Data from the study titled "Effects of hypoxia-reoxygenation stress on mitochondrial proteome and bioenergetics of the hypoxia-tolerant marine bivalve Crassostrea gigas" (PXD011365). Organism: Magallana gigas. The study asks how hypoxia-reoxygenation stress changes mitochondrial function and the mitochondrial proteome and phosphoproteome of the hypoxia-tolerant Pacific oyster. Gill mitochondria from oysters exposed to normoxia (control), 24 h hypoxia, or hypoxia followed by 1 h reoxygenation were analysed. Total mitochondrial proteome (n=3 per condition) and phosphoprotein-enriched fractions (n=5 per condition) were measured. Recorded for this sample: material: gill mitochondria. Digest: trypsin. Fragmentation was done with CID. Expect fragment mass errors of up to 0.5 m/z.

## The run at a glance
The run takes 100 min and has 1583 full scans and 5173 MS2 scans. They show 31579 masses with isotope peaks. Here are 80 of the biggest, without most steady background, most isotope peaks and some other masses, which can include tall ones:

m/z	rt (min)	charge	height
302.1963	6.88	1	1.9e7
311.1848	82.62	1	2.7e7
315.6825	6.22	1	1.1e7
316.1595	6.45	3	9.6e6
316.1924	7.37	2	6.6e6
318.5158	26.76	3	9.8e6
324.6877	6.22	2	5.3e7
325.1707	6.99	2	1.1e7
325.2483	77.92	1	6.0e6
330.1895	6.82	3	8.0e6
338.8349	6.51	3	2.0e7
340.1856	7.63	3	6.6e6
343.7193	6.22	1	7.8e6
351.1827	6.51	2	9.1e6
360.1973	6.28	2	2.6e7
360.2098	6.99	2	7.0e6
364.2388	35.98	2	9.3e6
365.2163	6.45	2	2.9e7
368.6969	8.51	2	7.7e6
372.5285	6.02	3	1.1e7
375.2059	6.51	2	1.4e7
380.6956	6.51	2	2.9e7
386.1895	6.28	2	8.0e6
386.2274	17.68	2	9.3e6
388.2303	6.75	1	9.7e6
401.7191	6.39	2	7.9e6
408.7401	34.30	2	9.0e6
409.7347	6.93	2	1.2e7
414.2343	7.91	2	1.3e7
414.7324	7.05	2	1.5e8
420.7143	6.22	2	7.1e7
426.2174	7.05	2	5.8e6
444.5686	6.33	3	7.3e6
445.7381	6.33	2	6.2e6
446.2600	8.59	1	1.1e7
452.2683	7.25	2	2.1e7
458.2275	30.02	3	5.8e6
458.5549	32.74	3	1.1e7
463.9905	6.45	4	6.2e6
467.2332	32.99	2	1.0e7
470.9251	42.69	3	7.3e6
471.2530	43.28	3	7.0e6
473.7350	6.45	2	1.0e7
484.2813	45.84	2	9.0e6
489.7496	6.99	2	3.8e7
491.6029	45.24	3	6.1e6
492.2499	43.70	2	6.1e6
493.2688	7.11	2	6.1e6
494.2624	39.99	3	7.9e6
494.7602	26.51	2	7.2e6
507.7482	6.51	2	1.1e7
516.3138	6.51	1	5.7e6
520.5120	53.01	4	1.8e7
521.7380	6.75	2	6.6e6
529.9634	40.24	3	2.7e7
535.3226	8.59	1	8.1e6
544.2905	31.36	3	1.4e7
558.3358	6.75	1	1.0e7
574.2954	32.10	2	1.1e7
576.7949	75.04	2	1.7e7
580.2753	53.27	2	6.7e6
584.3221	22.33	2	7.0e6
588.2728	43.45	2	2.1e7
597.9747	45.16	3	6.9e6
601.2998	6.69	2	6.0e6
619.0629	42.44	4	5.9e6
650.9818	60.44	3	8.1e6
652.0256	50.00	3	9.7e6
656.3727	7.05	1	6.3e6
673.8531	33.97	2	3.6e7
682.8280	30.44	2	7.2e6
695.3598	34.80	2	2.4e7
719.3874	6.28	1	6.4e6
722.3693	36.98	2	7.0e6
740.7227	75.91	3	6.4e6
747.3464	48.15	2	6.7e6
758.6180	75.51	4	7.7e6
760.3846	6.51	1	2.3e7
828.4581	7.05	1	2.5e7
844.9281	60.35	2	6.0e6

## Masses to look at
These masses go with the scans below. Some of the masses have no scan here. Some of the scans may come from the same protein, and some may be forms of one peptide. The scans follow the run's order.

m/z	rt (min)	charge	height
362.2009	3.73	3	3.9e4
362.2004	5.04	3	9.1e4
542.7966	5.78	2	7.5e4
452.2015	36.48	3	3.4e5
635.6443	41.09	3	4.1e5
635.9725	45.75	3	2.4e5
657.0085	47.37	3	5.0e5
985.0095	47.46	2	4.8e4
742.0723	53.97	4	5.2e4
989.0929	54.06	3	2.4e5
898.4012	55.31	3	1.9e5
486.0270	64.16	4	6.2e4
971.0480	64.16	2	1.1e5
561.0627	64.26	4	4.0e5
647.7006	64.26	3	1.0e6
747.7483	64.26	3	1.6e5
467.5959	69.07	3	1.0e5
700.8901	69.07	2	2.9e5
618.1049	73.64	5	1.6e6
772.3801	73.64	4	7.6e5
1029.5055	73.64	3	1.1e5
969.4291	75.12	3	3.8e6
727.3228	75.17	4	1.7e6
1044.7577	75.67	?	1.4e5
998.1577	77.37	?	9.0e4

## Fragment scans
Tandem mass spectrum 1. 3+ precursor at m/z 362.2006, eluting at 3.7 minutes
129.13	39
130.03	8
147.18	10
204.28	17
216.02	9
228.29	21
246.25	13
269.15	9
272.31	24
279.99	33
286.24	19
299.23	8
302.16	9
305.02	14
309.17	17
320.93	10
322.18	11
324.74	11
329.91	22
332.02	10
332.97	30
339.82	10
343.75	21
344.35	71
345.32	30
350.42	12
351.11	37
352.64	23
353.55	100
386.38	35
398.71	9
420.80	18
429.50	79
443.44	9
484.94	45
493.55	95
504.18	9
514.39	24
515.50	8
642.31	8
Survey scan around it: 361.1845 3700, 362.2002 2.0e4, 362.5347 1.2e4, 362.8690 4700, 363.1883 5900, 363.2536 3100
Likeliest peptide: VKSQQQNPR [secure, 99%]
From: Sodium/potassium-transporting ATPase subunit alpha (CGI_10005591, K1R0L4, Magallana gigas)
Fragment matches: b2 228.29, y2 272.31, b5 2+ 286.24, b6 2+ 350.42, y3 386.38, y7 2+ 429.50, b4 443.44, y8 2+ 493.55, y4 514.39, y4 M+1 515.50, y5 642.31

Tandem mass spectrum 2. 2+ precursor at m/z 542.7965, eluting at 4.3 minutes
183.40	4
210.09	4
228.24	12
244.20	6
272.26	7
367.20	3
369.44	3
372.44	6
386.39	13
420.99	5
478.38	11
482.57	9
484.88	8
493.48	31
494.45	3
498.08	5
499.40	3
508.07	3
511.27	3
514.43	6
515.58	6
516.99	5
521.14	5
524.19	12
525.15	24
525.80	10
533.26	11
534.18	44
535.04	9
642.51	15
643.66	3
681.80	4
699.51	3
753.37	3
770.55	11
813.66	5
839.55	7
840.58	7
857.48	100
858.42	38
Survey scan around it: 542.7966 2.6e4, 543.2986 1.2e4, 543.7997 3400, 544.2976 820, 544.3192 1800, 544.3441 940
The same neutral mass as scan 1, at another charge. Recurring here: scan 1's b2, y2, y3, y4, y5 and y8 2+.
Likeliest peptide: VKSQQQNPR [secure, 99%]
From: Sodium/potassium-transporting ATPase subunit alpha (CGI_10005591, K1R0L4, Magallana gigas)
Fragment matches: b2 228.24, y2 272.26, y3 386.39, y8 2+ 493.48, y4 514.43, prec-H2O 2+ 534.18, y5 642.51, y5 M+1 643.66, b6 699.51, y6 770.55, b7 813.66, y7-H2O 839.55, y7 857.48, y7 M+1 858.42

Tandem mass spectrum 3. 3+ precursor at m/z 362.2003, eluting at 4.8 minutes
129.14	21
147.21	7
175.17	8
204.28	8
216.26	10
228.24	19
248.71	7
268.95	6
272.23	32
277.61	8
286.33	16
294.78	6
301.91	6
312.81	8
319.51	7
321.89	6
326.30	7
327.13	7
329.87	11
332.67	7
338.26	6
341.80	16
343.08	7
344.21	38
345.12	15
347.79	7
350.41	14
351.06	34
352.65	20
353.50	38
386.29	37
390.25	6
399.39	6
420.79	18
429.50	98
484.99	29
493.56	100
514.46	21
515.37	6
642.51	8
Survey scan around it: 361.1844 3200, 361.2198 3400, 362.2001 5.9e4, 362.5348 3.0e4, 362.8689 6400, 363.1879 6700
Same neutral mass as scan 2, in a different charge state and at about the same time. The peaks in common include scan 2's b2, y2, y3, y4, y5 and y8 2+.
Likeliest peptide: VKSQQQNPR [secure, 99%]
From: Sodium/potassium-transporting ATPase subunit alpha (CGI_10005591, K1R0L4, Magallana gigas)
Fragment matches: y1 175.17, b2 228.24, y2 272.23, b5 2+ 286.33, y5 2+ 321.89, b6 2+ 350.41, y3 386.29, y7 2+ 429.50, y8 2+ 493.56, y4 514.46, y4 M+1 515.37, y5 642.51

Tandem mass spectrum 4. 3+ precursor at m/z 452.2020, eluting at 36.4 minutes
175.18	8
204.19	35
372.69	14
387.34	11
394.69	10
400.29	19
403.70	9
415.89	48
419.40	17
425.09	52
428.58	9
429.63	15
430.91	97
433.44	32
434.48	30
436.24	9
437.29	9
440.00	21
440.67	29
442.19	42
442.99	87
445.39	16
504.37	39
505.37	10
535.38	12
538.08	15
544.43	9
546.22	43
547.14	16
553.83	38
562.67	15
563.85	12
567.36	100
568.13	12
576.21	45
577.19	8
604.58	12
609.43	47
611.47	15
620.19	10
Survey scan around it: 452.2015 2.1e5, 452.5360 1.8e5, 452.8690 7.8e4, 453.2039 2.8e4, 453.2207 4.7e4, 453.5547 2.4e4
Likeliest peptide: M[+15.9949]TVAHM[+15.9949]WFDGK [secure, 99%]
From: Sodium/potassium-transporting ATPase subunit alpha (CGI_10005591, K1R0L4, Magallana gigas)
Fragment matches: y2 204.19, y6 2+ 400.29, b7 2+ 445.39, y8 2+ 504.37, y9 2+ 553.83, b9 2+ 576.21, y10 2+ or b10 2+ 604.58

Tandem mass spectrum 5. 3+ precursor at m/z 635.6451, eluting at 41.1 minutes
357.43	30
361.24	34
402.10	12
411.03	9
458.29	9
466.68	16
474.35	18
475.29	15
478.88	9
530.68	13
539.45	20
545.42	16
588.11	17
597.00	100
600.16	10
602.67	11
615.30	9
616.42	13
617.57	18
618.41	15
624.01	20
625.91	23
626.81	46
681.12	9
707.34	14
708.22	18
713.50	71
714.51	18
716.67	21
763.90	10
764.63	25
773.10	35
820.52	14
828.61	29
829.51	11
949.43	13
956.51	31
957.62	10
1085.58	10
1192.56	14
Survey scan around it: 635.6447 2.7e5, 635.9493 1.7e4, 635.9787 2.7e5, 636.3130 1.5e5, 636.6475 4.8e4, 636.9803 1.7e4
Likeliest peptide: NHNGIGNIEQDPAALGER [secure, 99%]
From: P-type domain-containing protein (A0A8W8IXY4, Magallana gigas)
Fragment matches: y7 2+ 357.43, y3 361.24, b8 2+ 411.03, y4 474.35, y9 2+ 478.88, b10 2+ 539.45, y5 545.42, b11 2+ 597.00, y11 2+ 600.16, y6 616.42, b13 2+ 681.12, b7 707.34, y7 713.50, y7 M+1 714.51, b14 2+ 716.67, b15 2+ 773.10, b8 820.52, y8 828.61, y8 M+1 829.51, b9 949.43, y9 956.51, y9 M+1 957.62, y10 1085.58, b11 1192.56

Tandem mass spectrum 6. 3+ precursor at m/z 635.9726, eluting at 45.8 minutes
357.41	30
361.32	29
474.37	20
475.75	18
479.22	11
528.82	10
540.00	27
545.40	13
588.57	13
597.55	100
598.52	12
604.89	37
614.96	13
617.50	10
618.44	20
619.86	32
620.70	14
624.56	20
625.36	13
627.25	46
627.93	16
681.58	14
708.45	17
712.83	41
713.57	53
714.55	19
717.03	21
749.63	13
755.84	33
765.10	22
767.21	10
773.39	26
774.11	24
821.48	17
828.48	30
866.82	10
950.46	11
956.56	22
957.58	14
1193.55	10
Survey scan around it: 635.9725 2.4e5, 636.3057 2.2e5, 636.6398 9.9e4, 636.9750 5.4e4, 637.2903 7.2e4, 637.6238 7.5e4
Relative to scan 5, this peptide measures about 0.98 Da heavier. Shared peaks include that scan's y3, y4, y5, y7, y7 2+, y8, y9 and y9 2+.
Likeliest peptide: NHN[+0.9840]GIGNIEQDPAALGER [favoured, 65%] / NHNGIGN[+0.9840]IEQDPAALGER [outside chance, 15%] / N[+0.9840]HNGIGNIEQDPAALGER [outside chance, 15%]
Localization is not certain.
From: P-type domain-containing protein (A0A8W8IXY4, Magallana gigas)
Fragment matches for the first candidate: y7 2+ 357.41, y3 361.32, y4 474.37, b9 2+ 475.75, y9 2+ 479.22, b10 2+ 540.00, y5 545.40, b11-H2O 2+ 588.57, b11 2+ 597.55, b13 2+ 681.58, y7 713.57, y7 M+1 714.55, b14 2+ 717.03, b15 2+ 773.39, b8 821.48, y8 828.48, b17 2+ 866.82, b9 950.46, y9 956.56, y9 M+1 957.58, b11 1193.55

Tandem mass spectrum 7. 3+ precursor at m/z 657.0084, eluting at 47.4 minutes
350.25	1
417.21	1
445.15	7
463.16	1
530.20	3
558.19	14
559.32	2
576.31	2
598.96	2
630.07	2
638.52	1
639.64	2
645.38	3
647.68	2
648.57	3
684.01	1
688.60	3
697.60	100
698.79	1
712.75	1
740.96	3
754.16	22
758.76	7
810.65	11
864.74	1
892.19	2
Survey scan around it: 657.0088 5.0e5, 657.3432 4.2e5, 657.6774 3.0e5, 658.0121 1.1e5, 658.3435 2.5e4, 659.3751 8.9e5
Likeliest peptide: EGYIIPTQLHGANTEVAR [probable, 90%]
From: P-type domain-containing protein (A0A8W8IXY4, Magallana gigas)
Fragment matches: b4-H2O 445.15, b5-H2O or y5-NH3 558.19, b5 576.31, a6 645.38, y13 2+ 697.60, y14 2+ 754.16, y15 2+ 810.65

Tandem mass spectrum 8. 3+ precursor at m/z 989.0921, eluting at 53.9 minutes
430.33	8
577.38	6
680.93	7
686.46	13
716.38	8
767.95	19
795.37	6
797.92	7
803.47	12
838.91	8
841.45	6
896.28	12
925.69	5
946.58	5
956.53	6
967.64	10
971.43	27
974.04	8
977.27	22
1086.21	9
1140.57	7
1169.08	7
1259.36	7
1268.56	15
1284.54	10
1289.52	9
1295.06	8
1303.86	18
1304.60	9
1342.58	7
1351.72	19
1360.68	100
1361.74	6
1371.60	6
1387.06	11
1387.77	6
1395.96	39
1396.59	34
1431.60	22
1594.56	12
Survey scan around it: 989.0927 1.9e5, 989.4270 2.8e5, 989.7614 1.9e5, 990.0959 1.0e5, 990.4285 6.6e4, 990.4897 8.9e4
Likeliest peptide: IVEADTSDDQTNAAYSGSDETW[+31.9898]M[+15.9949]ALAR [probable, 90%]
From: Sodium/potassium-transporting ATPase subunit alpha (CGI_10005591, K1R0L4, Magallana gigas)
Fragment matches: y4 430.33, y5 577.38, b13 2+ 680.93, y12 2+ 686.46, y13 2+ 767.95, y6 795.37, b15 2+ 797.92, y14 2+ 803.47, y15 2+ 838.91, b16 2+ 841.45, y7 or y16 2+ 896.28, b21 2+ 1086.21, y9 1140.57, y21 2+ 1169.08, b23-H2O 2+ 1259.36, y11 1284.54, b12 1289.52, b24-H2O 2+ 1295.06, b24 2+ or y24-H2O 2+ 1303.86, b13-H2O 1342.58, b25-H2O 2+ 1351.72, b25 2+ or b13 1360.68, y12 1371.60, b26-H2O 2+ 1387.06, b26 2+ 1395.96, b14 1431.60, b15 1594.56

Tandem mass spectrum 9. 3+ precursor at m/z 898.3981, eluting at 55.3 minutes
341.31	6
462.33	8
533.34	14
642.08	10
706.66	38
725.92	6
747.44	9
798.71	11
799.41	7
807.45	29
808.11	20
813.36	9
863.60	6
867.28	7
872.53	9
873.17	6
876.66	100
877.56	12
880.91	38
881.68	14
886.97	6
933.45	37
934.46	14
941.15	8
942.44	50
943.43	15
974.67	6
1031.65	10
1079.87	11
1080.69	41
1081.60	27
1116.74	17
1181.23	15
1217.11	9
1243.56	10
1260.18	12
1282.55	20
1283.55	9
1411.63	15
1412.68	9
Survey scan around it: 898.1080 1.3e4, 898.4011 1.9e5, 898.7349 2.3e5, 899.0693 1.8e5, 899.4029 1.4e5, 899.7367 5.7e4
Likeliest peptide: NHNGINYEPQDPAYFGEDVAEASR [secure, 99%]
From: P-type domain-containing protein (A0A8W8IXY4, Magallana gigas)
Fragment matches: y4 462.33, y5 533.34, b11 2+ 642.08, y13 2+ 706.66, b13 2+ 725.92, y7 747.44, b14 2+ 807.45, b7 813.36, y16-H2O 2+ 867.28, y16 2+ 876.66, b15 2+ 880.91, y9 933.45, y9 M+1 934.46, y17 2+ 941.15, b8 942.44, b8 M+1 943.43, b18 2+ 1031.65, y19 2+ 1079.87, y10 or b19 2+ 1080.69, b20 2+ 1116.74, b21 2+ 1181.23, y11 1243.56, b23 2+ 1260.18, b11 1282.55, b11 M+1 1283.55, y13 1411.63, y13 M+1 1412.68

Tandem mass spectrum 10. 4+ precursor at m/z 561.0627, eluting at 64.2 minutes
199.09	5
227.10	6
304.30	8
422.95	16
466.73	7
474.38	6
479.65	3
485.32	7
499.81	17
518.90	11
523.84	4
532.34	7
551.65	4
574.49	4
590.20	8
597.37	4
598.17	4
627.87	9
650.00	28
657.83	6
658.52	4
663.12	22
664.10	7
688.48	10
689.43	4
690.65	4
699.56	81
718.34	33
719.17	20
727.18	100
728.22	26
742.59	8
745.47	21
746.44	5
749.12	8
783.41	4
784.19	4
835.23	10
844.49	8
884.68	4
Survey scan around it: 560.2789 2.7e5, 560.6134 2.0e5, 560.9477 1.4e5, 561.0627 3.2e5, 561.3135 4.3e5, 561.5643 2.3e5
Likeliest peptide: N[+0.9840]GKISNIKAEELVVGDVIDVK [favoured, 80%] / NGKISN[+0.9840]IKAEELVVGDVIDVK [outside chance, 15%]
Localization is not certain.
From: Sodium/potassium-transporting ATPase subunit alpha (CGI_10005591, K1R0L4, Magallana gigas)
Fragment matches for the first candidate: y8 2+ 422.95, y4 474.38, b15 3+ 518.90, b17 3+ 590.20, b6-H2O 597.37, b18 3+ 627.87, b12 2+ 650.00, y12 2+ 657.83, y6 688.48, y6 M+1 689.43, b13 2+ 699.56, y7 745.47, y7 M+1 746.44, b14 2+ 749.12, b16 2+ 835.23, y8 844.49, b17 2+ 884.68

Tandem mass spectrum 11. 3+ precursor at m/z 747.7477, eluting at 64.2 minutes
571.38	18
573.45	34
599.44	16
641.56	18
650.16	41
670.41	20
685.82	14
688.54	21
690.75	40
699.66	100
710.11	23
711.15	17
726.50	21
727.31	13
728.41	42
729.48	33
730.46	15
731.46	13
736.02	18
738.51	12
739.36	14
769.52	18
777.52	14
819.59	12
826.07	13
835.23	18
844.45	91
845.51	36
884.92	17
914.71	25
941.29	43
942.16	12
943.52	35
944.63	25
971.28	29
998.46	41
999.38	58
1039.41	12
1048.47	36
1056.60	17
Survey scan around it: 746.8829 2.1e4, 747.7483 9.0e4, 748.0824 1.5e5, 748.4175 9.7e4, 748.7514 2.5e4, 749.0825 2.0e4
Likeliest peptide: N[+0.9840]GKISNIKAEELVVGDVIDVK [favoured, 80%] / NGKISN[+0.9840]IKAEELVVGDVIDVK [outside chance, 10%]
Localization is not certain.
From: Sodium/potassium-transporting ATPase subunit alpha (CGI_10005591, K1R0L4, Magallana gigas)
Fragment matches for the first candidate: y5 573.45, b12 2+ 650.16, y6-H2O 670.41, y6 688.54, b13 2+ 699.66, b7 728.41, b15 2+ 777.52, b16-H2O 2+ 826.07, b16 2+ 835.23, y8 844.45, y8 M+1 845.51, y17 2+ 914.71, b18 2+ 941.29, y9 943.52, y9 M+1 944.63, y18 2+ 971.28, b19 2+ 998.46, b20 2+ 1048.47, y10 or b10 1056.60

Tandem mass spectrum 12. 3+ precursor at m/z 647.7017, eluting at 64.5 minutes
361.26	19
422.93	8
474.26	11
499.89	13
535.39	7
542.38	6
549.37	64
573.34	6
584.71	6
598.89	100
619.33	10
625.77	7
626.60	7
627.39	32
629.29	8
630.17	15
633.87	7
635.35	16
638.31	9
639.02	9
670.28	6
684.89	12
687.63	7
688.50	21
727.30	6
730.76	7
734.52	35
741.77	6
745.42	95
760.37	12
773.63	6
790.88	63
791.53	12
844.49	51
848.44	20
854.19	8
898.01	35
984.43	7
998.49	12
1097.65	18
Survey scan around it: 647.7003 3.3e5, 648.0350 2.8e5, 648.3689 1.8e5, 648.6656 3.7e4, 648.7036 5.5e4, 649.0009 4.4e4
Likeliest peptide: ISNIKAEELVVGDVIDVK [secure, 99%]
From: Sodium/potassium-transporting ATPase subunit alpha (CGI_10005591, K1R0L4, Magallana gigas)
Fragment matches: y3 361.26, y8 2+ 422.93, y4 474.26, b9 2+ 499.89, b10 2+ 549.37, y5 573.34, b11 2+ 598.89, b6 or b12 2+ 627.39, y6 688.50, b14 2+ 734.52, y7 745.42, b15 2+ 790.88, y8 844.49, b16 2+ 848.44, b17 2+ 898.01, b9 998.49, b10 1097.65

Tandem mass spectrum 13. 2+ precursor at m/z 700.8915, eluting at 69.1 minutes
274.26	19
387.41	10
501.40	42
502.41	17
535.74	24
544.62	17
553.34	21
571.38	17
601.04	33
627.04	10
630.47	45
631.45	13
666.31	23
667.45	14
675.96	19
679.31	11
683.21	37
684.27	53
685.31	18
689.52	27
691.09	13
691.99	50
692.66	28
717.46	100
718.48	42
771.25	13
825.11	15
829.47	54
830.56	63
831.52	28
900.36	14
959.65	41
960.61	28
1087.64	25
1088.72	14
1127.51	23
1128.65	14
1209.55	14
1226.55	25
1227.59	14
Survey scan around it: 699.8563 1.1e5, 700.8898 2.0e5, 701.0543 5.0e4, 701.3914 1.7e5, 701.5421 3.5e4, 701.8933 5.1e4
Likeliest peptide: LSIQELSENIVR [secure, 99%]
From: P-type domain-containing protein (A0A8W8IXY4, Magallana gigas)
Fragment matches: y2 274.26, y3 387.41, y4 501.40, y4 M+1 502.41, y9 2+ 544.62, b5-H2O 553.34, b5 571.38, y10 2+ 601.04, y5 630.47, y5 M+1 631.45, prec-H2O 2+ 691.99, y6 717.46, y6 M+1 718.48, y7 830.56, y7 M+1 831.52, y8 959.65, y8 M+1 960.61, y9 1087.64, y9 M+1 1088.72, b10 1127.51, b10 M+1 1128.65

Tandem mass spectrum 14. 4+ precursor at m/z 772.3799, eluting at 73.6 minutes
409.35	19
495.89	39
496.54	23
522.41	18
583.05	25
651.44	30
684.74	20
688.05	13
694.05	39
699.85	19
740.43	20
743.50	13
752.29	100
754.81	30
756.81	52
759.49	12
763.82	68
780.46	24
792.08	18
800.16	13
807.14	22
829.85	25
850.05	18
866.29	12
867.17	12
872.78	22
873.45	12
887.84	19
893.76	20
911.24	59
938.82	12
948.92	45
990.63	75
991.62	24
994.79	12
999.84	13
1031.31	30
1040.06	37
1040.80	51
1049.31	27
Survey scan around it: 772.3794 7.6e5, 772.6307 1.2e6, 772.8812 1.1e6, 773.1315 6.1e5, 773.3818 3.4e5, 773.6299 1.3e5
Likeliest peptide: ENLDELKQELEM[+15.9949]DEHKVPIEELYAR [secure, 99%]
From: Sodium/potassium-transporting ATPase subunit alpha (CGI_10005591, K1R0L4, Magallana gigas)
Fragment matches: y3 409.35, y4 522.41, y14 3+ 583.05, y5 651.44, b17 3+ 699.85, y6 780.46, y13 2+ 800.16, y20 3+ 829.85, y21 3+ 872.78, y14 2+ 873.45, b22 3+ or y7 893.76, y22 3+ 911.24, y23 3+ 948.92, y8 990.63, y8 M+1 991.62, y16 2+ 994.79, b16 2+ 999.84, b17 2+ 1049.31

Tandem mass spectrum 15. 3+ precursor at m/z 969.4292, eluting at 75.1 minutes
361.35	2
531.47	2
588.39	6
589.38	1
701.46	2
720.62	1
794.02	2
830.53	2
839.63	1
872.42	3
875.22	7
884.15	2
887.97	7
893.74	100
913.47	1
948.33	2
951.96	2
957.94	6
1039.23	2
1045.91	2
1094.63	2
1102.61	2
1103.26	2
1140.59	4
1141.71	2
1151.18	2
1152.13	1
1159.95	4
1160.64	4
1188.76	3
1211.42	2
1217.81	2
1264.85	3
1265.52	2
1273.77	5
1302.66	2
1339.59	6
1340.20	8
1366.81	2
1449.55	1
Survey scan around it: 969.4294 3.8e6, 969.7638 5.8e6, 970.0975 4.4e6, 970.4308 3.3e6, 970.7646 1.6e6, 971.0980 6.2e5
Likeliest peptide: EVPM[+15.9949]DDNFREAFNNAYM[+15.9949]ELGGLGER [secure, 99%]
From: Sodium/potassium-transporting ATPase subunit alpha (CGI_10005591, K1R0L4, Magallana gigas)
Fragment matches: y3 361.35, y5 531.47, y7 701.46, y8 830.53, b15 2+ 884.15, y23 3+ or y16 2+ 893.74, y10 1140.59, y10 M+1 1141.71, b20 2+ 1188.76, y21 2+ 1217.81, b22-H2O 2+ 1264.85, b22 2+ 1273.77, y23 2+ 1339.59

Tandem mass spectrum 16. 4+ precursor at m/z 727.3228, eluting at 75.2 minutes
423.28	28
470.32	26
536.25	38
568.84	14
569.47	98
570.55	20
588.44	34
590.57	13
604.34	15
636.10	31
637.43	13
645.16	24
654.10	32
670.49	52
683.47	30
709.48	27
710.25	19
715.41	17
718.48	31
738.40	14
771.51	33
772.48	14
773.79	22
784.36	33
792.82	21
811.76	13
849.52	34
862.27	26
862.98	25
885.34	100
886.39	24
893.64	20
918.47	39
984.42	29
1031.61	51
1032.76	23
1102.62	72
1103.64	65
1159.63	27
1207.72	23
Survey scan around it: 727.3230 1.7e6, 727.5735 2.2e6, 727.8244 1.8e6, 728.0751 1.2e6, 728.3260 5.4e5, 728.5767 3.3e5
Likeliest peptide: EVPM[+15.9949]DDNFREAFNNAYM[+15.9949]ELGGLGER [probable, 90%]
From: Sodium/potassium-transporting ATPase subunit alpha (CGI_10005591, K1R0L4, Magallana gigas)
Fragment matches: y6 588.44, y7-H2O 683.47, y20 3+ 773.79, y23 3+ or y16 2+ 893.64, y19 2+ 1102.62

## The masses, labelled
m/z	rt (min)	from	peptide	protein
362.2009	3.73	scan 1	VKSQQQNPR	Sodium/potassium-transporting ATPase subunit alpha (K1R0L4)
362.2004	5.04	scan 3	VKSQQQNPR	Sodium/potassium-transporting ATPase subunit alpha (K1R0L4)
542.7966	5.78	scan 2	VKSQQQNPR	Sodium/potassium-transporting ATPase subunit alpha (K1R0L4)
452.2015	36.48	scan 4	M[+15.9949]TVAHM[+15.9949]WFDGK	Sodium/potassium-transporting ATPase subunit alpha (K1R0L4)
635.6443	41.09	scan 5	NHNGIGNIEQDPAALGER	P-type domain-containing protein (A0A8W8IXY4)
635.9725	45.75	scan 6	NHN[+0.9840]GIGNIEQDPAALGER (site uncertain)	P-type domain-containing protein (A0A8W8IXY4)
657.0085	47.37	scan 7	EGYIIPTQLHGANTEVAR	P-type domain-containing protein (A0A8W8IXY4)
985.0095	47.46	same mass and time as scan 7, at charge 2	EGYIIPTQLHGANTEVAR	P-type domain-containing protein (A0A8W8IXY4)
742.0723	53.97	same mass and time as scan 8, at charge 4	IVEADTSDDQTNAAYSGSDETW[+31.9898]M[+15.9949]ALAR	Sodium/potassium-transporting ATPase subunit alpha (K1R0L4)
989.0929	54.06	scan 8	IVEADTSDDQTNAAYSGSDETW[+31.9898]M[+15.9949]ALAR	Sodium/potassium-transporting ATPase subunit alpha (K1R0L4)
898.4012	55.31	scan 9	NHNGINYEPQDPAYFGEDVAEASR	P-type domain-containing protein (A0A8W8IXY4)
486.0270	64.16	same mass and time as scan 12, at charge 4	ISNIKAEELVVGDVIDVK	Sodium/potassium-transporting ATPase subunit alpha (K1R0L4)
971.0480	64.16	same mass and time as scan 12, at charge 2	ISNIKAEELVVGDVIDVK	Sodium/potassium-transporting ATPase subunit alpha (K1R0L4)
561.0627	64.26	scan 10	N[+0.9840]GKISNIKAEELVVGDVIDVK (site uncertain)	Sodium/potassium-transporting ATPase subunit alpha (K1R0L4)
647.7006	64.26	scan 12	ISNIKAEELVVGDVIDVK	Sodium/potassium-transporting ATPase subunit alpha (K1R0L4)
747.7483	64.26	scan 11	N[+0.9840]GKISNIKAEELVVGDVIDVK (site uncertain)	Sodium/potassium-transporting ATPase subunit alpha (K1R0L4)
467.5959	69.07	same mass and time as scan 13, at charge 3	LSIQELSENIVR	P-type domain-containing protein (A0A8W8IXY4)
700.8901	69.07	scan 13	LSIQELSENIVR	P-type domain-containing protein (A0A8W8IXY4)
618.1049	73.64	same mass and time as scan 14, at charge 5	ENLDELKQELEM[+15.9949]DEHKVPIEELYAR	Sodium/potassium-transporting ATPase subunit alpha (K1R0L4)
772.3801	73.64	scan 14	ENLDELKQELEM[+15.9949]DEHKVPIEELYAR	Sodium/potassium-transporting ATPase subunit alpha (K1R0L4)
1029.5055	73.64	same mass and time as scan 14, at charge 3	ENLDELKQELEM[+15.9949]DEHKVPIEELYAR	Sodium/potassium-transporting ATPase subunit alpha (K1R0L4)
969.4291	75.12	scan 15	EVPM[+15.9949]DDNFREAFNNAYM[+15.9949]ELGGLGER	Sodium/potassium-transporting ATPase subunit alpha (K1R0L4)
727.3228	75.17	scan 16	EVPM[+15.9949]DDNFREAFNNAYM[+15.9949]ELGGLGER	Sodium/potassium-transporting ATPase subunit alpha (K1R0L4)
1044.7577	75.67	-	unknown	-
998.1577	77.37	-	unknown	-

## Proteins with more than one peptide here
- Scans 1, 2, 3, 4, 8, 10, 11, 12, 14, 15 and 16: 7 peptides of Sodium/potassium-transporting ATPase subunit alpha (CGI_10005591, K1R0L4, Magallana gigas). These scans cover residues 40-48, 74-98, 218-238, 430-467 and 553-577 of its 1050 residues.
- Scans 5, 6, 7, 9 and 13: 4 peptides of P-type domain-containing protein (A0A8W8IXY4, Magallana gigas). These scans cover residues 682-699, 1579-1602, 1933-1944 and 2601-2618 of its 2734 residues.